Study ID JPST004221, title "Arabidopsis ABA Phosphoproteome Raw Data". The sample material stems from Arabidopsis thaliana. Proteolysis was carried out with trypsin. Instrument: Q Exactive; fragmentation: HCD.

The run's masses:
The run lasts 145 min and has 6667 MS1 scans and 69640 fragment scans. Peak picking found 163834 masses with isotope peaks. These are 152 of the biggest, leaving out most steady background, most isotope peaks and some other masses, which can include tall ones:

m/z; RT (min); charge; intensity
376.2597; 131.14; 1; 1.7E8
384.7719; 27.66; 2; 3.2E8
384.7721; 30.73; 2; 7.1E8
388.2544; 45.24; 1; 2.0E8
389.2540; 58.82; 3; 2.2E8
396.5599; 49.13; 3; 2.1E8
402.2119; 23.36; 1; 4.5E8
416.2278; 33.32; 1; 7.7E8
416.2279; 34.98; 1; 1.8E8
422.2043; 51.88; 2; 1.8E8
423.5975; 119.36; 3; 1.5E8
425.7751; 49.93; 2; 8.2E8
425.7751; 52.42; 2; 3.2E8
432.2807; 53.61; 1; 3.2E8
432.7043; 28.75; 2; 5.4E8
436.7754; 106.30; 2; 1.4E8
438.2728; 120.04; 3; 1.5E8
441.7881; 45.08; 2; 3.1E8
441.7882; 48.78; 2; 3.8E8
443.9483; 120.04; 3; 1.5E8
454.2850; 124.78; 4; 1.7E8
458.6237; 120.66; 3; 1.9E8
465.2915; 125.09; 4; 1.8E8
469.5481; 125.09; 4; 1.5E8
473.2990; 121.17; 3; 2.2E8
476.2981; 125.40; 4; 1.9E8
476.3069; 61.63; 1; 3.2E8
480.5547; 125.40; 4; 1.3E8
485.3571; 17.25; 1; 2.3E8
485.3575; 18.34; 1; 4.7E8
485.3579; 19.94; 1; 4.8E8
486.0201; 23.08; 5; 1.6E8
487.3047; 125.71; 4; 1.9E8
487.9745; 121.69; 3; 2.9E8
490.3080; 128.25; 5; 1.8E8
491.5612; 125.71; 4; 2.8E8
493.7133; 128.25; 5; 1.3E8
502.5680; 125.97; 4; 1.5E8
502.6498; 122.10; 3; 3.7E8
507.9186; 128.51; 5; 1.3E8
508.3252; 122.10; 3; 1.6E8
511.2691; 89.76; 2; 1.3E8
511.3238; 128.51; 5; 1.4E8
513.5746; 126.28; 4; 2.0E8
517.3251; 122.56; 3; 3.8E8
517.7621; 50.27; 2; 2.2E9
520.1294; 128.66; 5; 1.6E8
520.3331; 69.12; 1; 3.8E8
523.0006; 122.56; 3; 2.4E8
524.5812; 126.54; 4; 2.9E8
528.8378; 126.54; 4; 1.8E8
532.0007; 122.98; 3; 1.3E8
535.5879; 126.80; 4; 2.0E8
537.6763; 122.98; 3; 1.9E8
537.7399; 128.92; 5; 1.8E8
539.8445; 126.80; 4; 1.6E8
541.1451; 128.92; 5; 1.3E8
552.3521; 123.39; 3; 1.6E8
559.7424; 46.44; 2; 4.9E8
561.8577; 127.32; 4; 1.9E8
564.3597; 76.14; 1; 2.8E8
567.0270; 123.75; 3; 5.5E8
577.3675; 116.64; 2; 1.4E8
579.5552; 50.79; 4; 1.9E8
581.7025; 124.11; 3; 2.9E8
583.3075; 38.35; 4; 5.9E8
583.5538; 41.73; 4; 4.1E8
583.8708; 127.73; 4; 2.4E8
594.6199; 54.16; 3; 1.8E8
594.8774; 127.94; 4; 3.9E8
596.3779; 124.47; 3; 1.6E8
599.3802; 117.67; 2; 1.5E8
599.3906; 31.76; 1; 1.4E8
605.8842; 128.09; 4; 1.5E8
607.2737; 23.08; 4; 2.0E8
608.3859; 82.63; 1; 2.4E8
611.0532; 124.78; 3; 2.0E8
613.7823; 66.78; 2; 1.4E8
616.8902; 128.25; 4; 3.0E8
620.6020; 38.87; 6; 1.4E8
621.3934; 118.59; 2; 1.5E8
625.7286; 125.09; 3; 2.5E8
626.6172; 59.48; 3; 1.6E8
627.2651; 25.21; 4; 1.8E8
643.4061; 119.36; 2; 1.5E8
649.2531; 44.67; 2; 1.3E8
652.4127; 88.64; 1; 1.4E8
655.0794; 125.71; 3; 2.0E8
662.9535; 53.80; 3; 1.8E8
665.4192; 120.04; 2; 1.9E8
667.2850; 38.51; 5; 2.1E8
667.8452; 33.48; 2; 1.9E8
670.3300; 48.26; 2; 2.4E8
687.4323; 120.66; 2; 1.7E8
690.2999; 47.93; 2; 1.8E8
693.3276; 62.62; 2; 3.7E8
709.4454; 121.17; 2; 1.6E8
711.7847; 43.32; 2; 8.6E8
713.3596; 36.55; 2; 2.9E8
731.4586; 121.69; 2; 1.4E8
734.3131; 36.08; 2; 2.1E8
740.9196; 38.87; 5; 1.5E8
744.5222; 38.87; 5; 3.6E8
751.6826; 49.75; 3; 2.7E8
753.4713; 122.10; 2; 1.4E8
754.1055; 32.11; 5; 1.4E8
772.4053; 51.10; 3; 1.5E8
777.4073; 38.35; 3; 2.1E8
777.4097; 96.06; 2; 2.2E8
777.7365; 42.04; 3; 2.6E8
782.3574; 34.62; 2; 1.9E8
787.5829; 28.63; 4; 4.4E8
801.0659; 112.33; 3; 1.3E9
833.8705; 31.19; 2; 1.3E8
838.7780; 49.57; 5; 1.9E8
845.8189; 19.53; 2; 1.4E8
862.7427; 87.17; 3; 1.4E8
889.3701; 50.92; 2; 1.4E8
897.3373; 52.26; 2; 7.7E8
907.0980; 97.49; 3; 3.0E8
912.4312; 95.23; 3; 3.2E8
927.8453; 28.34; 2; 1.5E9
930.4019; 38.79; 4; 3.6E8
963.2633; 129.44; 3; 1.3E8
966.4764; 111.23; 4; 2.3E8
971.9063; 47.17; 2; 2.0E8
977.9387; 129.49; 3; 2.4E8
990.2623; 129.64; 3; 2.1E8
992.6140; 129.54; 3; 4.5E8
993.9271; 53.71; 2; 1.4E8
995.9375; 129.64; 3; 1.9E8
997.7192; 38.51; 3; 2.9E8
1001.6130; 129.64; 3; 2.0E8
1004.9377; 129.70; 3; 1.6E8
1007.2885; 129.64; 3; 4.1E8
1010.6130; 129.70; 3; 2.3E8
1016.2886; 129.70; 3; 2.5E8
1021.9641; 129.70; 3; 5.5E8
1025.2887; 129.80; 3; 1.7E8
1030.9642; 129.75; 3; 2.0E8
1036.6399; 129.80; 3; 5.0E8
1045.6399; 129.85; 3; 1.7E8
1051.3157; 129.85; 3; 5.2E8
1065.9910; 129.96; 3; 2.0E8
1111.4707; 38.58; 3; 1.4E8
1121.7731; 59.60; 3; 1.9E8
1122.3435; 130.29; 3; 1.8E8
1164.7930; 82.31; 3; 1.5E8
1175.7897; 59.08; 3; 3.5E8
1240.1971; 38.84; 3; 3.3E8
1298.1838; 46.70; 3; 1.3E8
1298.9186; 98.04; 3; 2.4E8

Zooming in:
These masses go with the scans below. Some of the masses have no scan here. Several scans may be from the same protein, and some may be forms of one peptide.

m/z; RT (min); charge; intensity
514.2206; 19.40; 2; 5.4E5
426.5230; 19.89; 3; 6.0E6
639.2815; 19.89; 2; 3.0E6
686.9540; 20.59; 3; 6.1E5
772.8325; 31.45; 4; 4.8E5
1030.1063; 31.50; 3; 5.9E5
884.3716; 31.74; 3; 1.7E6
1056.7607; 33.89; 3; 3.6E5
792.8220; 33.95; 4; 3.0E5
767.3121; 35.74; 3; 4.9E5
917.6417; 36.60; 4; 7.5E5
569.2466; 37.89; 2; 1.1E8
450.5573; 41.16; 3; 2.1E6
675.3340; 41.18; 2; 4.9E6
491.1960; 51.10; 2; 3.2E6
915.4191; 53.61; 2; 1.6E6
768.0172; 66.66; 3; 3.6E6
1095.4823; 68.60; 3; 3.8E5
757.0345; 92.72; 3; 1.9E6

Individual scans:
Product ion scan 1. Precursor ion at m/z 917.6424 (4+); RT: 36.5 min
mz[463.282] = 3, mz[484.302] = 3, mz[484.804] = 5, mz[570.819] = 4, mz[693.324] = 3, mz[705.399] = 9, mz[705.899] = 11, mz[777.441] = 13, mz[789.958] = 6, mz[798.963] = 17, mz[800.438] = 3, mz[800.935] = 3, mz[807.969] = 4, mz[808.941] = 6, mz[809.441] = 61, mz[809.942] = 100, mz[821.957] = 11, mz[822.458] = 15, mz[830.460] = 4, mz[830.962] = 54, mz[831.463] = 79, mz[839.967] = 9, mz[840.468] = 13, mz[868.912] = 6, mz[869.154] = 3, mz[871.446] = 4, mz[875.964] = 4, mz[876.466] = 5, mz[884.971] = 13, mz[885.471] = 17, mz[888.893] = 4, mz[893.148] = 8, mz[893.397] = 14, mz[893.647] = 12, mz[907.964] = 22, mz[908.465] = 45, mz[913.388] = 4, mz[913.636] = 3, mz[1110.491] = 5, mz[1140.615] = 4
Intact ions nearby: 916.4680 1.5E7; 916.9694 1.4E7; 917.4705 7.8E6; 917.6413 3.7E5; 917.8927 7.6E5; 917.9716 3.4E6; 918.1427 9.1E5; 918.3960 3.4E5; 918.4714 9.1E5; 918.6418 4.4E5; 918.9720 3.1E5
Call: LETRENSRPSTASVS[Phospho]DVSENHT[Phospho]PETNNEHNR (5%); or LETRENSRPSTAS[Phospho]VSDVSENHT[Phospho]PETNNEHNR (5%); or LETRENS[Phospho]RPSTASVSDVSENHT[Phospho]PETNNEHNR (5%); or LETRENSRPS[Phospho]TASVSDVSENHT[Phospho]PETNNEHNR (5%)
Source protein: E3 ubiquitin-protein ligase RHF2A (RHF2A, Q9ZT42), if the peptide is right
Annotated peaks under the best match:
mz[463.282] = 3 (?), mz[484.302] = 3 (?), mz[484.804] = 5 (?), mz[570.819] = 4 (?), mz[693.324] = 3 (?), mz[705.399] = 9 (?), mz[705.899] = 11 (?), mz[777.441] = 13 (?), mz[789.958] = 6 (?), mz[798.963] = 17 (?), mz[800.438] = 3 (?), mz[800.935] = 3 (?), mz[807.969] = 4 (?), mz[808.941] = 6 (?), mz[809.441] = 61 (?), mz[809.942] = 100 (?), mz[821.957] = 11 (?), mz[822.458] = 15 (?), mz[830.460] = 4 (?), mz[830.962] = 54 (?), mz[831.463] = 79 (?), mz[839.967] = 9 (?), mz[840.468] = 13 (?), mz[868.912] = 6 (?), mz[869.154] = 3 (?), mz[871.446] = 4 (?), mz[875.964] = 4 (?), mz[876.466] = 5 (?), mz[884.971] = 13 (?), mz[885.471] = 17 (?), mz[888.893] = 4 (?), mz[893.148] = 8 (precursor-98(4+)), mz[893.397] = 14 (precursor-98(4+) iso1), mz[893.647] = 12 (precursor-98(4+) iso2), mz[907.964] = 22 (?), mz[908.465] = 45 (?), mz[913.388] = 4 (precursor-17(4+)), mz[913.636] = 3 (precursor-17(4+) iso1), mz[1110.491] = 5 (y9), mz[1140.615] = 4 (?)

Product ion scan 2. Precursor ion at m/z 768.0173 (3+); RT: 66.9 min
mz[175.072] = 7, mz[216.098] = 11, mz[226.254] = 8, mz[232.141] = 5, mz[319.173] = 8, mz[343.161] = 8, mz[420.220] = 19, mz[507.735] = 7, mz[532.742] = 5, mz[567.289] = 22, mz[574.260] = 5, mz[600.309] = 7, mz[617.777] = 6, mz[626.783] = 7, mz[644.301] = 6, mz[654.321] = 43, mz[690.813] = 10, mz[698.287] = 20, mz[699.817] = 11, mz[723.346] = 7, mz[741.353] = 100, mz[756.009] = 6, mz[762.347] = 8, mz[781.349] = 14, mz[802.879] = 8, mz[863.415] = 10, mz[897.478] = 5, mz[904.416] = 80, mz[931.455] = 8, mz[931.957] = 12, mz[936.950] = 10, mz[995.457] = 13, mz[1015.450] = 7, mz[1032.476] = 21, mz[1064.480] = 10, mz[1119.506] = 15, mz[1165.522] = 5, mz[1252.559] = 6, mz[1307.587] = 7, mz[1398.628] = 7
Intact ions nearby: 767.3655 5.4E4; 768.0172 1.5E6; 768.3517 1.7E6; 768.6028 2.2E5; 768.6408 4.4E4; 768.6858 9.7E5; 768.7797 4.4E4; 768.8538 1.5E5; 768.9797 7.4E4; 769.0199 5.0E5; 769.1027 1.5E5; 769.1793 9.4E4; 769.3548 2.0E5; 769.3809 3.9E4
Call: SSS[Phospho]VTRPSISTSQYSSFTSGR (90%)
Source protein: Uncharacterized protein (C24_LOCUS11992, A0A5S9XA81)
Annotated peaks:
mz[175.072] = 7 (b2), mz[216.098] = 11 (internal SQ), mz[226.254] = 8 (?), mz[232.141] = 5 (y2), mz[319.173] = 8 (y3), mz[343.161] = 8 (b4-98), mz[420.220] = 19 (y4), mz[507.735] = 7 (y9-18(2+)), mz[532.742] = 5 (b10-18(2+)), mz[567.289] = 22 (y5), mz[574.260] = 5 (?), mz[600.309] = 7 (b6-98), mz[617.777] = 6 (?), mz[626.783] = 7 (b12-18(2+)), mz[644.301] = 6 (?), mz[654.321] = 43 (y6), mz[690.813] = 10 (b13-18(2+)), mz[698.287] = 20 (b6), mz[699.817] = 11 (b13(2+)), mz[723.346] = 7 (y7-18), mz[741.353] = 100 (y7), mz[756.009] = 6 (?), mz[762.347] = 8 (precursor-17(3+)), mz[781.349] = 14 (b14(2+)), mz[802.879] = 8 (y15(2+)), mz[863.415] = 10 (?), mz[897.478] = 5 (b9-98), mz[904.416] = 80 (y8), mz[931.455] = 8 (y17(2+)), mz[931.957] = 12 (y17(2+) iso1), mz[936.950] = 10 (?), mz[995.457] = 13 (b9), mz[1015.450] = 7 (y9-17), mz[1032.476] = 21 (y9), mz[1064.480] = 10 (?), mz[1119.506] = 15 (y10), mz[1165.522] = 5 (b11-18), mz[1252.559] = 6 (b12-18), mz[1307.587] = 7 (y12), mz[1398.628] = 7 (b13)

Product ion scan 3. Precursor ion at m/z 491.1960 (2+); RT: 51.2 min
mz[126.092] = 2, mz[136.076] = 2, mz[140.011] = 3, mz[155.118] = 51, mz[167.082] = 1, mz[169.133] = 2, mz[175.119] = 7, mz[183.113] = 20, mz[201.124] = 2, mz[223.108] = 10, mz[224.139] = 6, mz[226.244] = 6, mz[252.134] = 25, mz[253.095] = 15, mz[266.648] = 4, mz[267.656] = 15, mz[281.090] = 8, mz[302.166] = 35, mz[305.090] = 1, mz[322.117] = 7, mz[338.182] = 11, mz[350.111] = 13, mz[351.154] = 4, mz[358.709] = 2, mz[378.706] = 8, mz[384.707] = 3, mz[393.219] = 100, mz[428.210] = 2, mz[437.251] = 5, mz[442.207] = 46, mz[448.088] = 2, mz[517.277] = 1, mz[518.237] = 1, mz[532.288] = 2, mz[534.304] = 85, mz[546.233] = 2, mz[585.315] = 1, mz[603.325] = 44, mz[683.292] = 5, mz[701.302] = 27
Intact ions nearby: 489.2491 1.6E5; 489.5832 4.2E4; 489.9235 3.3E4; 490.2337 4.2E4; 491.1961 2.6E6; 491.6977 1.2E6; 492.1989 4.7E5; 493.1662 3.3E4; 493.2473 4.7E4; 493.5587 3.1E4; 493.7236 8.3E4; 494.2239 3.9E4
Call: S[Phospho]LS[Phospho]PVYR (99%)
Source protein: Serine/arginine-rich splicing factor RS31 (RS31, P92964)
Annotated peaks:
mz[126.092] = 2 (?), mz[136.076] = 2 (Y immonium), mz[140.011] = 3 (a1), mz[155.118] = 51 (?), mz[167.082] = 1 (?), mz[169.133] = 2 (?), mz[175.119] = 7 (y1), mz[183.113] = 20 (b2-98), mz[201.124] = 2 (?), mz[223.108] = 10 (?), mz[224.139] = 6 (?), mz[226.244] = 6 (?), mz[252.134] = 25 (?), mz[253.095] = 15 (a2), mz[266.648] = 4 (?), mz[267.656] = 15 (y4(2+)), mz[281.090] = 8 (b2), mz[302.166] = 35 (y5-98(2+)), mz[305.090] = 1 (?), mz[322.117] = 7 (?), mz[338.182] = 11 (y2), mz[350.111] = 13 (b3-98), mz[351.154] = 4 (y5(2+)), mz[358.709] = 2 (y6-98(2+)), mz[378.706] = 8 (?), mz[384.707] = 3 (?), mz[393.219] = 100 (?), mz[428.210] = 2 (?), mz[437.251] = 5 (y3), mz[442.207] = 46 (precursor-98(2+)), mz[448.088] = 2 (b3), mz[517.277] = 1 (y4-17), mz[518.237] = 1 (?), mz[532.288] = 2 (?), mz[534.304] = 85 (y4), mz[546.233] = 2 (b5-98), mz[585.315] = 1 (?), mz[603.325] = 44 (y5-98), mz[683.292] = 5 (y5-18), mz[701.302] = 27 (y5)

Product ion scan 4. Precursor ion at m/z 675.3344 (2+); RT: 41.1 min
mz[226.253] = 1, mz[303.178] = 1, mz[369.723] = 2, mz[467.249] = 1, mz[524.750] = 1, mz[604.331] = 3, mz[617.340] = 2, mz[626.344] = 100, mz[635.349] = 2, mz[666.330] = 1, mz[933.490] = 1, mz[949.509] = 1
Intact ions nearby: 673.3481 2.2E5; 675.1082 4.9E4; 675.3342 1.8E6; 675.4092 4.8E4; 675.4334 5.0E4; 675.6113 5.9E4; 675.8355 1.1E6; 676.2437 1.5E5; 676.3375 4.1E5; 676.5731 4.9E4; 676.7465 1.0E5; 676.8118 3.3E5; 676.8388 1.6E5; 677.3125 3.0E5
Call: TSLPDRPIS[Phospho]AGR (90%)
Source protein: Uncharacterized protein (C24_LOCUS11992, A0A5S9XA81)
Annotated peaks:
mz[226.253] = 1 (?), mz[303.178] = 1 (y3), mz[369.723] = 2 (y7-98(2+)), mz[467.249] = 1 (?), mz[524.750] = 1 (y9(2+)), mz[604.331] = 3 (?), mz[617.340] = 2 (?), mz[626.344] = 100 (precursor-98(2+)), mz[635.349] = 2 (?), mz[666.330] = 1 (precursor-18(2+)), mz[933.490] = 1 (?), mz[949.509] = 1 (b9-98)

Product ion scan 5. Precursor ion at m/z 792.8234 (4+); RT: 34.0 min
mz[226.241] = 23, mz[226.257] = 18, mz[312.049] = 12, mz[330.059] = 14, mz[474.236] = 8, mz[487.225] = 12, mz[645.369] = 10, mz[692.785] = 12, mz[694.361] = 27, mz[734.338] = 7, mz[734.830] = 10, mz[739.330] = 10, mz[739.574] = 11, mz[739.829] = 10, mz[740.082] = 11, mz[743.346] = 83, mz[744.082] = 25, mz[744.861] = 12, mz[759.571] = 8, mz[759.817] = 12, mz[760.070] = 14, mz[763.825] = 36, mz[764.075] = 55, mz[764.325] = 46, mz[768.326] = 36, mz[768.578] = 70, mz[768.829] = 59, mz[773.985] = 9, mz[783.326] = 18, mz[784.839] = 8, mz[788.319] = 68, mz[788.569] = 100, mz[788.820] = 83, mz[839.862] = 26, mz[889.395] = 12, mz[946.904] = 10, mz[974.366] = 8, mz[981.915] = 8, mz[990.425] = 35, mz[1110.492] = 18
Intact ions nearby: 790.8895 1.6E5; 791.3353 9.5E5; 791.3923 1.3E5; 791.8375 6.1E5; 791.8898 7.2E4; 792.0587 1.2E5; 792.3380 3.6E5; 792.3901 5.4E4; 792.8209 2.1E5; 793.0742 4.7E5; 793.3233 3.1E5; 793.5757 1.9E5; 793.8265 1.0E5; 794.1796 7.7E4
Call: ENSRPS[Phospho]TAS[Phospho]VSDVSENHTPETNNEHNR (25%); or ENSRPS[Phospho]T[Phospho]ASVSDVSENHTPETNNEHNR (15%); or ENSRPST[Phospho]AS[Phospho]VSDVSENHTPETNNEHNR (10%)
Source protein: E3 ubiquitin-protein ligase RHF2A (RHF2A, Q9ZT42), if the peptide is right
Annotated peaks under the best match:
mz[226.241] = 23 (?), mz[226.257] = 18 (?), mz[312.049] = 12 (?), mz[330.059] = 14 (?), mz[474.236] = 8 (?), mz[487.225] = 12 (b4), mz[645.369] = 10 (?), mz[692.785] = 12 (?), mz[694.361] = 27 (?), mz[734.338] = 7 (?), mz[734.830] = 10 (?), mz[739.330] = 10 (?), mz[739.574] = 11 (?), mz[739.829] = 10 (?), mz[740.082] = 11 (?), mz[743.346] = 83 (?), mz[744.082] = 25 (?), mz[744.861] = 12 (?), mz[759.571] = 8 (?), mz[759.817] = 12 (?), mz[760.070] = 14 (?), mz[763.825] = 36 (?), mz[764.075] = 55 (?), mz[764.325] = 46 (?), mz[768.326] = 36 (precursor-98(4+)), mz[768.578] = 70 (precursor-98(4+) iso1), mz[768.829] = 59 (precursor-98(4+) iso2), mz[773.985] = 9 (?), mz[783.326] = 18 (?), mz[784.839] = 8 (?), mz[788.319] = 68 (precursor-18(4+)), mz[788.569] = 100 (precursor-17(4+)), mz[788.820] = 83 (precursor-17(4+) iso1), mz[839.862] = 26 (y14(2+)), mz[889.395] = 12 (y15(2+)), mz[946.904] = 10 (y16(2+)), mz[974.366] = 8 (?), mz[981.915] = 8 (y17-17(2+)), mz[990.425] = 35 (y17(2+)), mz[1110.492] = 18 (y9)

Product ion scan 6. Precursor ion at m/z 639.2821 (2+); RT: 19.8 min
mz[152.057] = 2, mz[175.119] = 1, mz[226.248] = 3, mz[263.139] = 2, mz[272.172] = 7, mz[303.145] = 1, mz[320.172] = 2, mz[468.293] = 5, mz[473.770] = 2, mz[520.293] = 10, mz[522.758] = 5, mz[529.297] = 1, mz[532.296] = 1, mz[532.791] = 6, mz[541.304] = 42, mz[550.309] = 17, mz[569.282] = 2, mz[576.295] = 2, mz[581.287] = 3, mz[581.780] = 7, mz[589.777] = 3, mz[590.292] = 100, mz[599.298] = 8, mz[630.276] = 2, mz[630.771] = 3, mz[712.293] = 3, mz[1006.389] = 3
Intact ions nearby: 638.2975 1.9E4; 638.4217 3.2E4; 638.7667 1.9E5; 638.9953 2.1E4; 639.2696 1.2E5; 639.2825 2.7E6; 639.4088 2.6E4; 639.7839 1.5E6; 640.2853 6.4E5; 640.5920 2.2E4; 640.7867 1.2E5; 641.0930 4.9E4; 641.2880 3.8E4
Call: YRS[Phospho]RS[Phospho]PVPR (99%)
Source protein: Serine/arginine-rich splicing factor RS31 (RS31, P92964)
Annotated peaks:
mz[152.057] = 2 (?), mz[175.119] = 1 (y1), mz[226.248] = 3 (?), mz[263.139] = 2 (?), mz[272.172] = 7 (y2), mz[303.145] = 1 (b2-17), mz[320.172] = 2 (b2), mz[468.293] = 5 (y4), mz[473.770] = 2 (?), mz[520.293] = 10 (?), mz[522.758] = 5 (?), mz[529.297] = 1 (?), mz[532.296] = 1 (?), mz[532.791] = 6 (?), mz[541.304] = 42 (?), mz[550.309] = 17 (?), mz[569.282] = 2 (?), mz[576.295] = 2 (?), mz[581.287] = 3 (?), mz[581.780] = 7 (?), mz[589.777] = 3 (?), mz[590.292] = 100 (precursor-98(2+)), mz[599.298] = 8 (?), mz[630.276] = 2 (precursor-18(2+)), mz[630.771] = 3 (precursor-17(2+)), mz[712.293] = 3 (b5-98), mz[1006.389] = 3 (b7)

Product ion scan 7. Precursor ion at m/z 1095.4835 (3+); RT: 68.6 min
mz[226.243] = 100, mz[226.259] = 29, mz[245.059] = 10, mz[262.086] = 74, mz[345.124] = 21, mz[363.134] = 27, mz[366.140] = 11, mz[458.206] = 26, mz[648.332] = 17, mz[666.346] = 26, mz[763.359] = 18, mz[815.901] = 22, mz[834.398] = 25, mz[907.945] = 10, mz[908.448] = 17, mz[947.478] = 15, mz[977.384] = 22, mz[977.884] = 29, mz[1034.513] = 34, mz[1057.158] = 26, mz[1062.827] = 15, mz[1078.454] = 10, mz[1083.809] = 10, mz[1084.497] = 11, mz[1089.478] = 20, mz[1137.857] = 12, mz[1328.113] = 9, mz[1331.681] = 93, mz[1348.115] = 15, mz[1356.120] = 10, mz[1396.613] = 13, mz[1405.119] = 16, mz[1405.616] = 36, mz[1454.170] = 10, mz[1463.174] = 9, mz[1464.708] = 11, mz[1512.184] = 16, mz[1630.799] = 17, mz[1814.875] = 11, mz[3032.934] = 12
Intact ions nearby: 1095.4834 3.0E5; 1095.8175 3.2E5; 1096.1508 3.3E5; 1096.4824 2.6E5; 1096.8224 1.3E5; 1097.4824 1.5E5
Call: NM[Oxidation]TLGTTS[Phospho]SQSHEPSPSDPSLSLADNTNATK (35%); or NM[Oxidation]TLGTTSS[Phospho]QSHEPSPSDPSLSLADNTNATK (20%); or NM[Oxidation]TLGTT[Phospho]SSQSHEPSPSDPSLSLADNTNATK (15%); or NM[Oxidation]TLGTTSSQS[Phospho]HEPSPSDPSLSLADNTNATK (10%)
Source protein: E3 ubiquitin-protein ligase RGLG4 (RGLG4, Q9SAL0), if the peptide is right
Annotated peaks under the best match:
mz[226.243] = 100 (?), mz[226.259] = 29 (?), mz[245.059] = 10 (b2-17), mz[262.086] = 74 (b2), mz[345.124] = 21 (b3-18), mz[363.134] = 27 (b3), mz[366.140] = 11 (?), mz[458.206] = 26 (b4-18), mz[648.332] = 17 (y6), mz[666.346] = 26 (y13(2+)), mz[763.359] = 18 (y7), mz[815.901] = 22 (y16(2+)), mz[834.398] = 25 (y8), mz[907.945] = 10 (y18(2+)), mz[908.448] = 17 (y18(2+) iso1), mz[947.478] = 15 (y9), mz[977.384] = 22 (b18(2+)), mz[977.884] = 29 (b18(2+) iso1), mz[1034.513] = 34 (y10), mz[1057.158] = 26 (?), mz[1062.827] = 15 (precursor-98(3+)), mz[1078.454] = 10 (?), mz[1083.809] = 10 (?), mz[1084.497] = 11 (?), mz[1089.478] = 20 (precursor-18(3+)), mz[1137.857] = 12 (?), mz[1328.113] = 9 (?), mz[1331.681] = 93 (y13), mz[1348.115] = 15 (?), mz[1356.120] = 10 (y27-98(2+)), mz[1396.613] = 13 (y27-17(2+)), mz[1405.119] = 16 (y27(2+)), mz[1405.616] = 36 (y27(2+) iso1), mz[1454.170] = 10 (?), mz[1463.174] = 9 (?), mz[1464.708] = 11 (?), mz[1512.184] = 16 (y29(2+)), mz[1630.799] = 17 (y16), mz[1814.875] = 11 (y18), mz[3032.934] = 12 (?)

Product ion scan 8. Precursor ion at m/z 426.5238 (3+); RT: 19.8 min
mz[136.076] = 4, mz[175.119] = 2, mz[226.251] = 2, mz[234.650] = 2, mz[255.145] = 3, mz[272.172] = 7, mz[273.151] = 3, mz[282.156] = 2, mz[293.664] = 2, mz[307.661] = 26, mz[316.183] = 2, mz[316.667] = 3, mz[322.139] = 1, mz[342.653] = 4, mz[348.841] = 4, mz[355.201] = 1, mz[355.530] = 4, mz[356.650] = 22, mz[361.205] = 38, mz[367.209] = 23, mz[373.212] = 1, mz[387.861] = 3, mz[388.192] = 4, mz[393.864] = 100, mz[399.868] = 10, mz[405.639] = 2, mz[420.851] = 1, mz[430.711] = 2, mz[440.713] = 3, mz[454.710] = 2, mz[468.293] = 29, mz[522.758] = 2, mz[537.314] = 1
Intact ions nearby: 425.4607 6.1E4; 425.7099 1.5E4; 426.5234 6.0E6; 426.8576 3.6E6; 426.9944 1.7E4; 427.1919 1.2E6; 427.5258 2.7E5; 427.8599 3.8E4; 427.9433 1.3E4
Same neutral mass as scan 6, at another charge and at about the same time. Shared peaks include scan 6's y1, y2 and y4.
Call: YRS[Phospho]RS[Phospho]PVPR (98%)
Source protein: Serine/arginine-rich splicing factor RS31 (RS31, P92964)
Annotated peaks:
mz[136.076] = 4 (Y immonium), mz[175.119] = 2 (y1), mz[226.251] = 2 (?), mz[234.650] = 2 (y4(2+)), mz[255.145] = 3 (y2-17), mz[272.172] = 7 (y2), mz[273.151] = 3 (b4-98(2+)), mz[282.156] = 2 (?), mz[293.664] = 2 (?), mz[307.661] = 26 (?), mz[316.183] = 2 (?), mz[316.667] = 3 (?), mz[322.139] = 1 (b4(2+)), mz[342.653] = 4 (?), mz[348.841] = 4 (?), mz[355.201] = 1 (?), mz[355.530] = 4 (?), mz[356.650] = 22 (b5-98(2+)), mz[361.205] = 38 (?), mz[367.209] = 23 (?), mz[373.212] = 1 (?), mz[387.861] = 3 (?), mz[388.192] = 4 (?), mz[393.864] = 100 (precursor-98(3+)), mz[399.868] = 10 (?), mz[405.639] = 2 (b5(2+)), mz[420.851] = 1 (precursor-17(3+)), mz[430.711] = 2 (y7-98(2+)), mz[440.713] = 3 (?), mz[454.710] = 2 (b7-98(2+)), mz[468.293] = 29 (y4), mz[522.758] = 2 (?), mz[537.314] = 1 (y5-98)

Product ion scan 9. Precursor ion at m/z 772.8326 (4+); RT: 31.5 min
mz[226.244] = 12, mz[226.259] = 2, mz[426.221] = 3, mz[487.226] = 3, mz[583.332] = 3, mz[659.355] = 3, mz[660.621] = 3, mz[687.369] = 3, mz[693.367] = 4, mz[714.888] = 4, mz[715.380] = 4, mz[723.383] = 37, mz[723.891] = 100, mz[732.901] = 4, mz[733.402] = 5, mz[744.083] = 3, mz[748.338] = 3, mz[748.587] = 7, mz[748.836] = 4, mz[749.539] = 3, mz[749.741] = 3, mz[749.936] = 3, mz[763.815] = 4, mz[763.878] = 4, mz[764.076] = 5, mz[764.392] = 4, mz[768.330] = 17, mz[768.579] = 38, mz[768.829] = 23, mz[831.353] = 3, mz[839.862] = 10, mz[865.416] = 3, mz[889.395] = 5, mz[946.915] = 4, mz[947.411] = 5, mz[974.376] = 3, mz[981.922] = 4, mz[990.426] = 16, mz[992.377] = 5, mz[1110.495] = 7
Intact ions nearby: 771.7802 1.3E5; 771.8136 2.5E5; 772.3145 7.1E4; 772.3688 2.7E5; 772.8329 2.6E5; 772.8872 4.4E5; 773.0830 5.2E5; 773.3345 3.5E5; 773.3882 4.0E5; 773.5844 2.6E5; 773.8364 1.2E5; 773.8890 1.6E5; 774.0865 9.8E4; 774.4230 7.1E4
Call: ENSRPS[Phospho]TASVSDVSENHTPETNNEHNR (50%); or ENSRPST[Phospho]ASVSDVSENHTPETNNEHNR (20%); or ENSRPSTAS[Phospho]VSDVSENHTPETNNEHNR (15%)
Source protein: E3 ubiquitin-protein ligase RHF2A (RHF2A, Q9ZT42)
Annotated peaks under the best match:
mz[226.244] = 12 (?), mz[226.259] = 2 (?), mz[426.221] = 3 (y3), mz[487.226] = 3 (b4), mz[583.332] = 3 (?), mz[659.355] = 3 (?), mz[660.621] = 3 (y17(3+)), mz[687.369] = 3 (?), mz[693.367] = 4 (?), mz[714.888] = 4 (?), mz[715.380] = 4 (?), mz[723.383] = 37 (?), mz[723.891] = 100 (?), mz[732.901] = 4 (?), mz[733.402] = 5 (?), mz[744.083] = 3 (?), mz[748.338] = 3 (precursor-98(4+)), mz[748.587] = 7 (precursor-98(4+) iso1), mz[748.836] = 4 (precursor-98(4+) iso2), mz[749.539] = 3 (?), mz[749.741] = 3 (?), mz[749.936] = 3 (?), mz[763.815] = 4 (?), mz[763.878] = 4 (?), mz[764.076] = 5 (?), mz[764.392] = 4 (?), mz[768.330] = 17 (precursor-18(4+)), mz[768.579] = 38 (precursor-17(4+)), mz[768.829] = 23 (precursor-17(4+) iso1), mz[831.353] = 3 (y14-17(2+)), mz[839.862] = 10 (y14(2+)), mz[865.416] = 3 (?), mz[889.395] = 5 (y15(2+)), mz[946.915] = 4 (y16(2+)), mz[947.411] = 5 (y16(2+) iso1), mz[974.376] = 3 (?), mz[981.922] = 4 (y17-17(2+)), mz[990.426] = 16 (y17(2+)), mz[992.377] = 5 (b9-18), mz[1110.495] = 7 (y9)

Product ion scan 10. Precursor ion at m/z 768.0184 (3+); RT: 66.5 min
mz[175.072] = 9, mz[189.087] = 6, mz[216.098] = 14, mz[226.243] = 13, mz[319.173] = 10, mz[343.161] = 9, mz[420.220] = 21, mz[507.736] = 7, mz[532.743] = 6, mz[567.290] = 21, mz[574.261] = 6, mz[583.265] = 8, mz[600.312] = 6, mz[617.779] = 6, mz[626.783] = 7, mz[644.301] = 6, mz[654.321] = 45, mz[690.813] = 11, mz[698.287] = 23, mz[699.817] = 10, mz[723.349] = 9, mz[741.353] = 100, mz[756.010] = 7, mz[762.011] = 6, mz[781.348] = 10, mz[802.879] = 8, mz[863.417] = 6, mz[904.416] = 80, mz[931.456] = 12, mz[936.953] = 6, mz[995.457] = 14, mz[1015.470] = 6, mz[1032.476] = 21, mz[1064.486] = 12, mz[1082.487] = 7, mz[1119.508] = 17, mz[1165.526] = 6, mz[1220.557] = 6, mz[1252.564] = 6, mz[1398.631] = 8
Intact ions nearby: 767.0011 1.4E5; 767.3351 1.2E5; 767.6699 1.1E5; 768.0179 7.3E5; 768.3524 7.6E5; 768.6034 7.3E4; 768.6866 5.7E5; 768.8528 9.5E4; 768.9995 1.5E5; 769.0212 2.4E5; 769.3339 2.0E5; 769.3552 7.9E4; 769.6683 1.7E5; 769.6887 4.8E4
Same precursor as scan 2 and at about the same time. The peaks in common include scan 2's y5, y6, y7, y8, y9, y10, y15(2+) and y17(2+).
Call: SSS[Phospho]VTRPSISTSQYSSFTSGR (90%); or SS[Phospho]SVTRPSISTSQYSSFTSGR (5%)
Source protein: Uncharacterized protein (C24_LOCUS11992, A0A5S9XA81)
Annotated peaks under the best match:
mz[175.072] = 9 (b2), mz[189.087] = 6 (internal ST), mz[216.098] = 14 (internal SQ), mz[226.243] = 13 (?), mz[319.173] = 10 (y3), mz[343.161] = 9 (b4-98), mz[420.220] = 21 (y4), mz[507.736] = 7 (y9-18(2+)), mz[532.743] = 6 (b10-18(2+)), mz[567.290] = 21 (y5), mz[574.261] = 6 (?), mz[583.265] = 8 (b11-18(2+)), mz[600.312] = 6 (b6-98), mz[617.779] = 6 (?), mz[626.783] = 7 (b12-18(2+)), mz[644.301] = 6 (?), mz[654.321] = 45 (y6), mz[690.813] = 11 (b13-18(2+)), mz[698.287] = 23 (b6), mz[699.817] = 10 (b13(2+)), mz[723.349] = 9 (y7-18), mz[741.353] = 100 (y7), mz[756.010] = 7 (?), mz[762.011] = 6 (precursor-18(3+)), mz[781.348] = 10 (b14(2+)), mz[802.879] = 8 (y15(2+)), mz[863.417] = 6 (?), mz[904.416] = 80 (y8), mz[931.456] = 12 (y17(2+)), mz[936.953] = 6 (?), mz[995.457] = 14 (b9), mz[1015.470] = 6 (b20-98(2+)), mz[1032.476] = 21 (y9), mz[1064.486] = 12 (?), mz[1082.487] = 7 (b10), mz[1119.508] = 17 (y10), mz[1165.526] = 6 (b11-18), mz[1220.557] = 6 (y11), mz[1252.564] = 6 (b12-18), mz[1398.631] = 8 (b13)

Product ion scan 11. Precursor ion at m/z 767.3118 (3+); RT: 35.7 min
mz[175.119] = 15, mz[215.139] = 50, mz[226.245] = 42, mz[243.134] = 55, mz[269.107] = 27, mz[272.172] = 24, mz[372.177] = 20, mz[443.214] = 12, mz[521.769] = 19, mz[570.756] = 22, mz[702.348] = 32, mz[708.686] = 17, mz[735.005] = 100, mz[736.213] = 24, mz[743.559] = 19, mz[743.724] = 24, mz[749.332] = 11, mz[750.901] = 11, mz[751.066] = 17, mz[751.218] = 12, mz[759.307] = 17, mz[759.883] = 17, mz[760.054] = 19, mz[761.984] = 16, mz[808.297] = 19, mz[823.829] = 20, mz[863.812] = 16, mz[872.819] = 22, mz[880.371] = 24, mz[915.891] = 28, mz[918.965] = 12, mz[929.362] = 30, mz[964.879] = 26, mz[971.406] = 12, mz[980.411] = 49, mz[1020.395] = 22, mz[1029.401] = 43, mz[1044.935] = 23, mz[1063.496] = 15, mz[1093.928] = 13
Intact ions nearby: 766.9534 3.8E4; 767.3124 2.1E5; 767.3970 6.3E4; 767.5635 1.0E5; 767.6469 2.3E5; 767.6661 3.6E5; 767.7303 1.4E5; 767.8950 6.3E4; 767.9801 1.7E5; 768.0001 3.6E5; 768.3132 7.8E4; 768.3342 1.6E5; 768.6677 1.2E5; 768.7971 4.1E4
Call: IEEALENNEEES[Phospho]REEEDR (90%)
Source protein: F13F21.4 protein (F13F21.4, Q9XIB9)
Annotated peaks:
mz[175.119] = 15 (y1), mz[215.139] = 50 (a2), mz[226.245] = 42 (?), mz[243.134] = 55 (b2), mz[269.107] = 27 (?), mz[272.172] = 24 (?), mz[372.177] = 20 (b3), mz[443.214] = 12 (b4), mz[521.769] = 19 (?), mz[570.756] = 22 (?), mz[702.348] = 32 (?), mz[708.686] = 17 (?), mz[735.005] = 100 (?), mz[736.213] = 24 (?), mz[743.559] = 19 (?), mz[743.724] = 24 (?), mz[749.332] = 11 (?), mz[750.901] = 11 (?), mz[751.066] = 17 (?), mz[751.218] = 12 (?), mz[759.307] = 17 (y12-98(2+)), mz[759.883] = 17 (?), mz[760.054] = 19 (?), mz[761.984] = 16 (?), mz[808.297] = 19 (y12(2+)), mz[823.829] = 20 (y13-98(2+)), mz[863.812] = 16 (y13-18(2+)), mz[872.819] = 22 (y13(2+)), mz[880.371] = 24 (y14-98(2+)), mz[915.891] = 28 (y15-98(2+)), mz[918.965] = 12 (?), mz[929.362] = 30 (y14(2+)), mz[964.879] = 26 (y15(2+)), mz[971.406] = 12 (?), mz[980.411] = 49 (y16-98(2+)), mz[1020.395] = 22 (y16-18(2+)), mz[1029.401] = 43 (y16(2+)), mz[1044.935] = 23 (y17-98(2+)), mz[1063.496] = 15 (?), mz[1093.928] = 13 (y17(2+))

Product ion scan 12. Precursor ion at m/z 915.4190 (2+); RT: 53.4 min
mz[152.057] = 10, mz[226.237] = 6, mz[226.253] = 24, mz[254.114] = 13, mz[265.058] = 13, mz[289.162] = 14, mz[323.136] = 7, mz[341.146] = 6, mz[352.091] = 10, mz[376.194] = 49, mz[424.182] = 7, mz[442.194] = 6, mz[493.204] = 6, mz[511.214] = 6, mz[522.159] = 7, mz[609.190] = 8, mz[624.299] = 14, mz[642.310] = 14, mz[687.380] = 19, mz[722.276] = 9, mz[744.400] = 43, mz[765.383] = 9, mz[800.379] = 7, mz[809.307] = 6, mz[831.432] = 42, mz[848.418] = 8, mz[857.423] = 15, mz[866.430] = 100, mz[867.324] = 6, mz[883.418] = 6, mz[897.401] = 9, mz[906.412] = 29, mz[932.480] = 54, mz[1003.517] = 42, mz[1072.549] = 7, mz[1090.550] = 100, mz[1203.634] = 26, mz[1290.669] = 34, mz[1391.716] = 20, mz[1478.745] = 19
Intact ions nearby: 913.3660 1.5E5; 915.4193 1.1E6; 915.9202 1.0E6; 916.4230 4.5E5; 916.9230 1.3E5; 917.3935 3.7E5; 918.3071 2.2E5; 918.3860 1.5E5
Call: S[Phospho]PSSTSLSATSGPTISGGR (95%)
Source protein: Uncharacterized protein (C24_LOCUS11992, A0A5S9XA81)
Annotated peaks:
mz[152.057] = 10 (?), mz[226.237] = 6 (?), mz[226.253] = 24 (?), mz[254.114] = 13 (b3-98), mz[265.058] = 13 (b2), mz[289.162] = 14 (y3), mz[323.136] = 7 (?), mz[341.146] = 6 (b4-98), mz[352.091] = 10 (b3), mz[376.194] = 49 (y4), mz[424.182] = 7 (?), mz[442.194] = 6 (b5-98), mz[493.204] = 6 (?), mz[511.214] = 6 (?), mz[522.159] = 7 (b5-18), mz[609.190] = 8 (b6-18), mz[624.299] = 14 (?), mz[642.310] = 14 (b7-98), mz[687.380] = 19 (y7), mz[722.276] = 9 (b7-18), mz[744.400] = 43 (y8), mz[765.383] = 9 (?), mz[800.379] = 7 (b9-98), mz[809.307] = 6 (b8-18), mz[831.432] = 42 (y9), mz[848.418] = 8 (?), mz[857.423] = 15 (?), mz[866.430] = 100 (precursor-98(2+)), mz[867.324] = 6 (?), mz[883.418] = 6 (?), mz[897.401] = 9 (?), mz[906.412] = 29 (precursor-18(2+)), mz[932.480] = 54 (y10), mz[1003.517] = 42 (y11), mz[1072.549] = 7 (y12-18), mz[1090.550] = 100 (y12), mz[1203.634] = 26 (y13), mz[1290.669] = 34 (y14), mz[1391.716] = 20 (y15), mz[1478.745] = 19 (y16)

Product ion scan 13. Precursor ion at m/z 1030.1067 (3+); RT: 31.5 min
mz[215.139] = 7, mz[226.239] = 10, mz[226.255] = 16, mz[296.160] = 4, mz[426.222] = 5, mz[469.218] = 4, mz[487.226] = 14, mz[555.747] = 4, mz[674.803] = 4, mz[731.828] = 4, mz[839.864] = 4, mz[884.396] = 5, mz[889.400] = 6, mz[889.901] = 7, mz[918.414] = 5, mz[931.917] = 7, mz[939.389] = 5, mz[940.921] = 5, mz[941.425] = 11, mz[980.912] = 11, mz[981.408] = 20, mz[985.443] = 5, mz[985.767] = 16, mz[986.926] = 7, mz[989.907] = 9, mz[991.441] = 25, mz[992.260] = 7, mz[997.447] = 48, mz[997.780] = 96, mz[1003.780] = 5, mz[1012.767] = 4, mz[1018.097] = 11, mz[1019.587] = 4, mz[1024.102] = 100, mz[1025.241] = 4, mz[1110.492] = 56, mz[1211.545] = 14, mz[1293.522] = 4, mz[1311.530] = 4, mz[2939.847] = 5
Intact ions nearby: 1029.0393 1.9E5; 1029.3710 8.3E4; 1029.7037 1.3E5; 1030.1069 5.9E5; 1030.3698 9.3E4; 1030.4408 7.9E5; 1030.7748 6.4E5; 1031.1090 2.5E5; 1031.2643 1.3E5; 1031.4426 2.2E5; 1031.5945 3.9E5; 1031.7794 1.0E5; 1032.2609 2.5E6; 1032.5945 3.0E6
Call: ENSRPSTASVS[Phospho]DVSENHTPETNNEHNR (30%); or ENSRPS[Phospho]TASVSDVSENHTPETNNEHNR (25%); or ENSRPSTAS[Phospho]VSDVSENHTPETNNEHNR (20%); or ENSRPST[Phospho]ASVSDVSENHTPETNNEHNR (10%)
Source protein: E3 ubiquitin-protein ligase RHF2A (RHF2A, Q9ZT42)
Annotated peaks under the best match:
mz[215.139] = 7 (?), mz[226.239] = 10 (?), mz[226.255] = 16 (?), mz[296.160] = 4 (?), mz[426.222] = 5 (y3), mz[469.218] = 4 (b4-18), mz[487.226] = 14 (b4), mz[555.747] = 4 (y9(2+)), mz[674.803] = 4 (y11(2+)), mz[731.828] = 4 (y12(2+)), mz[839.864] = 4 (y14(2+)), mz[884.396] = 5 (y7), mz[889.400] = 6 (y15(2+)), mz[889.901] = 7 (y15(2+) iso1), mz[918.414] = 5 (?), mz[931.917] = 7 (?), mz[939.389] = 5 (b17(2+)), mz[940.921] = 5 (b18-98(2+)), mz[941.425] = 11 (b18-98(2+) iso1), mz[980.912] = 11 (b18-18(2+)), mz[981.408] = 20 (b18-17(2+)), mz[985.443] = 5 (?), mz[985.767] = 16 (?), mz[986.926] = 7 (?), mz[989.907] = 9 (b18(2+)), mz[991.441] = 25 (?), mz[992.260] = 7 (?), mz[997.447] = 48 (precursor-98(3+)), mz[997.780] = 96 (precursor-98(3+) iso1), mz[1003.780] = 5 (?), mz[1012.767] = 4 (?), mz[1018.097] = 11 (?), mz[1019.587] = 4 (?), mz[1024.102] = 100 (precursor-18(3+)), mz[1025.241] = 4 (?), mz[1110.492] = 56 (y9), mz[1211.545] = 14 (y10), mz[1293.522] = 4 (b12-18), mz[1311.530] = 4 (b12), mz[2939.847] = 5 (?)

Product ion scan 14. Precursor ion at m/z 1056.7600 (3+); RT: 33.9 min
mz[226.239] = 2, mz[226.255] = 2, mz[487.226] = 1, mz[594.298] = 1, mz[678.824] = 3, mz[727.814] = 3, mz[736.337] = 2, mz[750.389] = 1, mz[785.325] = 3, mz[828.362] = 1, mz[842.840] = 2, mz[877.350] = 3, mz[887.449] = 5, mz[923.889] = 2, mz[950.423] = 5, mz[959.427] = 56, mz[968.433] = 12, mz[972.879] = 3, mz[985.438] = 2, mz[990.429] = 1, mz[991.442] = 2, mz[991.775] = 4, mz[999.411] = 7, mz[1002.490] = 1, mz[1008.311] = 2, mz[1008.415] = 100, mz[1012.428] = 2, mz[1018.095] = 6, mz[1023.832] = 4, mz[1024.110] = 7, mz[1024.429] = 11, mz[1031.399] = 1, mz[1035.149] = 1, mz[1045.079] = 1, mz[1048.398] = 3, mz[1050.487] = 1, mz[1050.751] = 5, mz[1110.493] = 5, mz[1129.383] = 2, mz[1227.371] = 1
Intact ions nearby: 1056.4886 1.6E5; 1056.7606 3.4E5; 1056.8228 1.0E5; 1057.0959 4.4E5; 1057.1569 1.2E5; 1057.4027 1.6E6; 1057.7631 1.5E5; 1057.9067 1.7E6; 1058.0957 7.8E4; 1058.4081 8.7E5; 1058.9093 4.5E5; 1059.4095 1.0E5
Call: ENSRPS[Phospho]TAS[Phospho]VSDVSENHTPETNNEHNR (10%); or ENSRPS[Phospho]TASVSDVSENHT[Phospho]PETNNEHNR (10%); or ENSRPS[Phospho]T[Phospho]ASVSDVSENHTPETNNEHNR (5%)
Source protein: E3 ubiquitin-protein ligase RHF2A (RHF2A, Q9ZT42), if the peptide is right
Annotated peaks under the best match:
mz[226.239] = 2 (?), mz[226.255] = 2 (?), mz[487.226] = 1 (b4), mz[594.298] = 1 (?), mz[678.824] = 3 (?), mz[727.814] = 3 (?), mz[736.337] = 2 (?), mz[750.389] = 1 (?), mz[785.325] = 3 (?), mz[828.362] = 1 (?), mz[842.840] = 2 (?), mz[877.350] = 3 (?), mz[887.449] = 5 (?), mz[923.889] = 2 (?), mz[950.423] = 5 (?), mz[959.427] = 56 (?), mz[968.433] = 12 (?), mz[972.879] = 3 (?), mz[985.438] = 2 (?), mz[990.429] = 1 (y17(2+)), mz[991.442] = 2 (?), mz[991.775] = 4 (?), mz[999.411] = 7 (?), mz[1002.490] = 1 (?), mz[1008.311] = 2 (?), mz[1008.415] = 100 (?), mz[1012.428] = 2 (?), mz[1018.095] = 6 (?), mz[1023.832] = 4 (?), mz[1024.110] = 7 (precursor-98(3+)), mz[1024.429] = 11 (?), mz[1031.399] = 1 (?), mz[1035.149] = 1 (?), mz[1045.079] = 1 (?), mz[1048.398] = 3 (?), mz[1050.487] = 1 (?), mz[1050.751] = 5 (precursor-18(3+)), mz[1110.493] = 5 (y9), mz[1129.383] = 2 (?), mz[1227.371] = 1 (?)

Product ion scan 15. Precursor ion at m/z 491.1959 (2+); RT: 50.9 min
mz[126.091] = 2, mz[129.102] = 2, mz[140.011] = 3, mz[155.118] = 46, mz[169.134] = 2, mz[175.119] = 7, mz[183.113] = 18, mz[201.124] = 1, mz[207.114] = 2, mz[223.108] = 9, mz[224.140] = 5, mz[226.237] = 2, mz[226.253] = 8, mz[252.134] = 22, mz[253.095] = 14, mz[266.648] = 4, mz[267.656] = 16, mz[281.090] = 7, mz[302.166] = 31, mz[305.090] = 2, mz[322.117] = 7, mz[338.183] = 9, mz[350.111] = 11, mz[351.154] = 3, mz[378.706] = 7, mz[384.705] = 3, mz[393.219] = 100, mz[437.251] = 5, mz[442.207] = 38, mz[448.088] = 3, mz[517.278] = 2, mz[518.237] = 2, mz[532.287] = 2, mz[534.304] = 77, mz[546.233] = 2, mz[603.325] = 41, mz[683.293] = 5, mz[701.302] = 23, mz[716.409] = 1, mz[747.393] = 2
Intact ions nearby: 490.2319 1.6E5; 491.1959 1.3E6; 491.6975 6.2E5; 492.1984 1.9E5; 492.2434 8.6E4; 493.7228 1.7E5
Same precursor as scan 3 and at about the same time. Shared peaks include that scan's b3, y1, y2, y3, y4, y4(2+), y5 and y5(2+).
Call: S[Phospho]LS[Phospho]PVYR (99%)
Source protein: Serine/arginine-rich splicing factor RS31 (RS31, P92964)
Annotated peaks:
mz[126.091] = 2 (?), mz[129.102] = 2 (?), mz[140.011] = 3 (a1), mz[155.118] = 46 (?), mz[169.134] = 2 (?), mz[175.119] = 7 (y1), mz[183.113] = 18 (b2-98), mz[201.124] = 1 (?), mz[207.114] = 2 (?), mz[223.108] = 9 (?), mz[224.140] = 5 (?), mz[226.237] = 2 (?), mz[226.253] = 8 (?), mz[252.134] = 22 (?), mz[253.095] = 14 (a2), mz[266.648] = 4 (?), mz[267.656] = 16 (y4(2+)), mz[281.090] = 7 (b2), mz[302.166] = 31 (y5-98(2+)), mz[305.090] = 2 (?), mz[322.117] = 7 (?), mz[338.183] = 9 (y2), mz[350.111] = 11 (b3-98), mz[351.154] = 3 (y5(2+)), mz[378.706] = 7 (?), mz[384.705] = 3 (?), mz[393.219] = 100 (?), mz[437.251] = 5 (y3), mz[442.207] = 38 (precursor-98(2+)), mz[448.088] = 3 (b3), mz[517.278] = 2 (y4-17), mz[518.237] = 2 (?), mz[532.287] = 2 (?), mz[534.304] = 77 (y4), mz[546.233] = 2 (b5-98), mz[603.325] = 41 (y5-98), mz[683.293] = 5 (y5-18), mz[701.302] = 23 (y5), mz[716.409] = 1 (y6-98), mz[747.393] = 2 (?)

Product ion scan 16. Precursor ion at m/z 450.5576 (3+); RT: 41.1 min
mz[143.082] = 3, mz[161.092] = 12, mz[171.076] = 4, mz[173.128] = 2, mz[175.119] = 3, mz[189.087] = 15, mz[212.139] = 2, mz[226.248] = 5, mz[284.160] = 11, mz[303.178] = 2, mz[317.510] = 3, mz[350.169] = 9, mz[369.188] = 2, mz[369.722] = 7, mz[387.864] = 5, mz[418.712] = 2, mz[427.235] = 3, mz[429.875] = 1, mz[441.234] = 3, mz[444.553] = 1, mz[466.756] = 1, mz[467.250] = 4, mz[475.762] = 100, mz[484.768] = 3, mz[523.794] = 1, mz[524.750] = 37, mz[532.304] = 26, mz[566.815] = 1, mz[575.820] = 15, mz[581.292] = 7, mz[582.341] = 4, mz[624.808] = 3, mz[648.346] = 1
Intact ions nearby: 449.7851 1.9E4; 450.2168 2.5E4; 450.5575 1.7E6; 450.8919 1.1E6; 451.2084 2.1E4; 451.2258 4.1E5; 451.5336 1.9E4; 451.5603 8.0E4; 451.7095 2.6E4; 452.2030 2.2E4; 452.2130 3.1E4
Call: TSLPDRPIS[Phospho]AGR (99%)
Source protein: Uncharacterized protein (C24_LOCUS11992, A0A5S9XA81)
Annotated peaks:
mz[143.082] = 3 (?), mz[161.092] = 12 (a2), mz[171.076] = 4 (b2-18), mz[173.128] = 2 (?), mz[175.119] = 3 (y1), mz[189.087] = 15 (b2), mz[212.139] = 2 (?), mz[226.248] = 5 (?), mz[284.160] = 11 (b3-18), mz[303.178] = 2 (y3), mz[317.510] = 3 (?), mz[350.169] = 9 (y9(3+)), mz[369.188] = 2 (internal PDR), mz[369.722] = 7 (y7-98(2+)), mz[387.864] = 5 (y10(3+)), mz[418.712] = 2 (y7(2+)), mz[427.235] = 3 (y8-98(2+)), mz[429.875] = 1 (?), mz[441.234] = 3 (?), mz[444.553] = 1 (precursor-18(3+)), mz[466.756] = 1 (?), mz[467.250] = 4 (?), mz[475.762] = 100 (y9-98(2+)), mz[484.768] = 3 (?), mz[523.794] = 1 (?), mz[524.750] = 37 (y9(2+)), mz[532.304] = 26 (y10-98(2+)), mz[566.815] = 1 (?), mz[575.820] = 15 (y11-98(2+)), mz[581.292] = 7 (y10(2+)), mz[582.341] = 4 (y6-98), mz[624.808] = 3 (y11(2+)), mz[648.346] = 1 (?)

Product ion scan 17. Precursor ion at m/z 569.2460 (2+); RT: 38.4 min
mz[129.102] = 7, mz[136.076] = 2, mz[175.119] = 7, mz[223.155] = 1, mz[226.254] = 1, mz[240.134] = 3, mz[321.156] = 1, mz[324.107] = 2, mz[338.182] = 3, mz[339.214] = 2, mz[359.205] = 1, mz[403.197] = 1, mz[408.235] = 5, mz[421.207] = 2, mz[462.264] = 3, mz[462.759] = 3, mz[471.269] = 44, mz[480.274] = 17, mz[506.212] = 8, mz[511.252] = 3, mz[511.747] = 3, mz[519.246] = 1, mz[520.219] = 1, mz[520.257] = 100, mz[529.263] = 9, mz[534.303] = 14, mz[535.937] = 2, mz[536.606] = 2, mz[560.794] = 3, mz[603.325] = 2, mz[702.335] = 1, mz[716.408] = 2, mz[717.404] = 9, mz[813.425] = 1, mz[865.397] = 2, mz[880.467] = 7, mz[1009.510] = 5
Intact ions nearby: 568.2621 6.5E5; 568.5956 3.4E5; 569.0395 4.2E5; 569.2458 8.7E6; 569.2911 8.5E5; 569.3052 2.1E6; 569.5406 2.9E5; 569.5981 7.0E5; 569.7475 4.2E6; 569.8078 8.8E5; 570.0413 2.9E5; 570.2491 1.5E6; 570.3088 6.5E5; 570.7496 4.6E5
Against scan 3, this peptide measures about 156.10 Da heavier. The peaks in common include that scan's y1, y2 and y4.
Call: RS[Phospho]LS[Phospho]PVYR (99%)
Source protein: Serine/arginine-rich splicing factor RS31 (RS31, P92964)
Annotated peaks:
mz[129.102] = 7 (?), mz[136.076] = 2 (Y immonium), mz[175.119] = 7 (y1), mz[223.155] = 1 (?), mz[226.254] = 1 (?), mz[240.134] = 3 (?), mz[321.156] = 1 (y2-17), mz[324.107] = 2 (b2), mz[338.182] = 3 (y2), mz[339.214] = 2 (b3-98), mz[359.205] = 1 (?), mz[403.197] = 1 (?), mz[408.235] = 5 (?), mz[421.207] = 2 (?), mz[462.264] = 3 (?), mz[462.759] = 3 (?), mz[471.269] = 44 (?), mz[480.274] = 17 (?), mz[506.212] = 8 (b4-98), mz[511.252] = 3 (?), mz[511.747] = 3 (?), mz[519.246] = 1 (?), mz[520.219] = 1 (?), mz[520.257] = 100 (precursor-98(2+)), mz[529.263] = 9 (?), mz[534.303] = 14 (y4), mz[535.937] = 2 (?), mz[536.606] = 2 (?), mz[560.794] = 3 (?), mz[603.325] = 2 (y5-98), mz[702.335] = 1 (b6-98), mz[716.408] = 2 (y6-98), mz[717.404] = 9 (?), mz[813.425] = 1 (?), mz[865.397] = 2 (b7-98), mz[880.467] = 7 (?), mz[1009.510] = 5 (?)
Likely co-fragmented peptide: KEYPNAFIR, 2+, precursor 569.31. Ions: 421.207 -> b3, 717.404 -> y6, 880.467 -> y7, 1009.510 -> y8

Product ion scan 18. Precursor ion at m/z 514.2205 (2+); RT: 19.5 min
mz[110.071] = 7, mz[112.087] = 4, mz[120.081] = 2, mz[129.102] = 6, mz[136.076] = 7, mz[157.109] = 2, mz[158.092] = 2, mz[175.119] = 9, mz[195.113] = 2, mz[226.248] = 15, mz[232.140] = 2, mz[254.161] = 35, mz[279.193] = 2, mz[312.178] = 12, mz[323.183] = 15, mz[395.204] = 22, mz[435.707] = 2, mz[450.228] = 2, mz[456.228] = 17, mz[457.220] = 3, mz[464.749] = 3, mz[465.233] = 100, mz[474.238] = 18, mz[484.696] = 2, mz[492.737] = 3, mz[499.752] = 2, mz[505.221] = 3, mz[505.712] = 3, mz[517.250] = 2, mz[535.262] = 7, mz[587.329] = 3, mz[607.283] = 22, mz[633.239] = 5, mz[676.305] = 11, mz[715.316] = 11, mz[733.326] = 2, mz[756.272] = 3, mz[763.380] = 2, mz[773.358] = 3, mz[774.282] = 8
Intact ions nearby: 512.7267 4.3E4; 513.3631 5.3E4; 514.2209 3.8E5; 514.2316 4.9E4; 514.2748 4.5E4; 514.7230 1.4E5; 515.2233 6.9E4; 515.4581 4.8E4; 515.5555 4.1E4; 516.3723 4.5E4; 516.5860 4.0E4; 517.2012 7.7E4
Call: RPS[Phospho]PDYGR (99%)
Source protein: Serine/arginine-rich splicing factor RS31 (RS31, P92964)
Annotated peaks:
mz[110.071] = 7 (?), mz[112.087] = 4 (R-17 immonium), mz[120.081] = 2 (?), mz[129.102] = 6 (?), mz[136.076] = 7 (Y immonium), mz[157.109] = 2 (y1-18), mz[158.092] = 2 (y1-17), mz[175.119] = 9 (y1), mz[195.113] = 2 (?), mz[226.248] = 15 (?), mz[232.140] = 2 (y2), mz[254.161] = 35 (b2), mz[279.193] = 2 (?), mz[312.178] = 12 (?), mz[323.183] = 15 (b3-98), mz[395.204] = 22 (y3), mz[435.707] = 2 (?), mz[450.228] = 2 (?), mz[456.228] = 17 (?), mz[457.220] = 3 (?), mz[464.749] = 3 (?), mz[465.233] = 100 (precursor-98(2+)), mz[474.238] = 18 (?), mz[484.696] = 2 (?), mz[492.737] = 3 (?), mz[499.752] = 2 (?), mz[505.221] = 3 (precursor-18(2+)), mz[505.712] = 3 (precursor-17(2+)), mz[517.250] = 2 (?), mz[535.262] = 7 (b5-98), mz[587.329] = 3 (?), mz[607.283] = 22 (y5), mz[633.239] = 5 (b5), mz[676.305] = 11 (y6-98), mz[715.316] = 11 (?), mz[733.326] = 2 (?), mz[756.272] = 3 (y6-18), mz[763.380] = 2 (?), mz[773.358] = 3 (y7-98), mz[774.282] = 8 (y6)

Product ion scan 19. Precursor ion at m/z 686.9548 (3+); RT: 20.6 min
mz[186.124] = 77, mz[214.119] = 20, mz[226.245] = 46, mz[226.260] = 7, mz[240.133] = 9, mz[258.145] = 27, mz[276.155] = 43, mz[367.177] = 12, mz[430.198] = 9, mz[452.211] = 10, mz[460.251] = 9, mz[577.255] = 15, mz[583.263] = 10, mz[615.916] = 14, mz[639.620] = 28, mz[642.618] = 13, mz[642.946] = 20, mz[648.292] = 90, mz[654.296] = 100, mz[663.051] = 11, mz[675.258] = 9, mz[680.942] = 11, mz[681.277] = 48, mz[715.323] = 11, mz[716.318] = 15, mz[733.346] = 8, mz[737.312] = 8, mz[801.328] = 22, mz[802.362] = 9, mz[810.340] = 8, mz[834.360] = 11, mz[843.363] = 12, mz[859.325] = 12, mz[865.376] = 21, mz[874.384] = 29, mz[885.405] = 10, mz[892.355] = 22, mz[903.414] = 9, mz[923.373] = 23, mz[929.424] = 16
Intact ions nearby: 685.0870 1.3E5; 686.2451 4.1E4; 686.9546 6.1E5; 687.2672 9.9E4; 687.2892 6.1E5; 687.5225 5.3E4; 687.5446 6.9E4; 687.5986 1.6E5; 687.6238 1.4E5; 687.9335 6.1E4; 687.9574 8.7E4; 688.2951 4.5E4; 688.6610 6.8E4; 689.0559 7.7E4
Call: NVKEEDVDETS[Phospho]GERDEK (90%); or NVKEEDVDET[Phospho]SGERDEK (10%)
Source protein: F13F21.4 protein (F13F21.4, Q9XIB9)
Annotated peaks under the best match:
mz[186.124] = 77 (a2), mz[214.119] = 20 (b2), mz[226.245] = 46 (?), mz[226.260] = 7 (?), mz[240.133] = 9 (?), mz[258.145] = 27 (y2-18), mz[276.155] = 43 (y2), mz[367.177] = 12 (y6(2+)), mz[430.198] = 9 (?), mz[452.211] = 10 (y8-98(2+)), mz[460.251] = 9 (?), mz[577.255] = 15 (?), mz[583.263] = 10 (?), mz[615.916] = 14 (y15(3+)), mz[639.620] = 28 (?), mz[642.618] = 13 (?), mz[642.946] = 20 (?), mz[648.292] = 90 (?), mz[654.296] = 100 (precursor-98(3+)), mz[663.051] = 11 (?), mz[675.258] = 9 (?), mz[680.942] = 11 (?), mz[681.277] = 48 (precursor-17(3+)), mz[715.323] = 11 (b6), mz[716.318] = 15 (y6-17), mz[733.346] = 8 (y6), mz[737.312] = 8 (?), mz[801.328] = 22 (?), mz[802.362] = 9 (y7-98), mz[810.340] = 8 (y14-98(2+)), mz[834.360] = 11 (?), mz[843.363] = 12 (b15-98(2+)), mz[859.325] = 12 (y14(2+)), mz[865.376] = 21 (?), mz[874.384] = 29 (y15-98(2+)), mz[885.405] = 10 (?), mz[892.355] = 22 (b15(2+)), mz[903.414] = 9 (y8-98), mz[923.373] = 23 (y15(2+)), mz[929.424] = 16 (b8)

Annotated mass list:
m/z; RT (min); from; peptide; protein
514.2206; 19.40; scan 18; RPS[Phospho]PDYGR; RS31
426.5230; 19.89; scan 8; YRS[Phospho]RS[Phospho]PVPR; RS31
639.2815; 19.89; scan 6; YRS[Phospho]RS[Phospho]PVPR; RS31
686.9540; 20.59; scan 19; NVKEEDVDETS[Phospho]GERDEK (site uncertain); F13F21.4
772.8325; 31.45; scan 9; ENSRPS[Phospho]TASVSDVSENHTPETNNEHNR (site uncertain); RHF2A
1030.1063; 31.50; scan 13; ENSRPSTASVS[Phospho]DVSENHTPETNNEHNR (site uncertain); RHF2A
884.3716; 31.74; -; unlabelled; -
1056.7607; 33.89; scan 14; ENSRPS[Phospho]TAS[Phospho]VSDVSENHTPETNNEHNR (only a guess); RHF2A, if the peptide is right
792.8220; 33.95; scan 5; ENSRPS[Phospho]TAS[Phospho]VSDVSENHTPETNNEHNR (only a guess); RHF2A, if the peptide is right
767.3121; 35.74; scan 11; IEEALENNEEES[Phospho]REEEDR; F13F21.4
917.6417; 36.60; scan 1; LETRENSRPSTASVS[Phospho]DVSENHT[Phospho]PETNNEHNR (only a guess); RHF2A, if the peptide is right
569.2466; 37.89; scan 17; RS[Phospho]LS[Phospho]PVYR; RS31
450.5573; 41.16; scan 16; TSLPDRPIS[Phospho]AGR; Uncharacterized protein (A0A5S9XA81)
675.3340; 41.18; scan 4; TSLPDRPIS[Phospho]AGR; Uncharacterized protein (A0A5S9XA81)
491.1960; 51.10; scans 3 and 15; S[Phospho]LS[Phospho]PVYR; RS31
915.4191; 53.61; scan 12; S[Phospho]PSSTSLSATSGPTISGGR; Uncharacterized protein (A0A5S9XA81)
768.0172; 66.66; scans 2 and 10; SSS[Phospho]VTRPSISTSQYSSFTSGR; Uncharacterized protein (A0A5S9XA81)
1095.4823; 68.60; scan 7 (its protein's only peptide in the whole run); NM[Oxidation]TLGTTS[Phospho]SQSHEPSPSDPSLSLADNTNATK (only a guess); RGLG4, if the peptide is right (rests on one peptide)
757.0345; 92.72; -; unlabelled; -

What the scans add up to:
- Scans 2, 4, 10, 12 and 16: 3 peptides of Uncharacterized protein (C24_LOCUS11992, A0A5S9XA81). These scans cover residues 156-176, 278-296 and 340-351 of its 569 residues.
- Scans 3, 6, 8, 15, 17 and 18: 4 peptides of Serine/arginine-rich splicing factor RS31 (RS31, P92964). These scans cover residues 180-187, 189-196 and 253-261 of its 264 residues.
- Scans 11 and 19: 2 peptides of F13F21.4 protein (F13F21.4, Q9XIB9). These scans cover residues 188-204 and 208-225 of its 386 residues.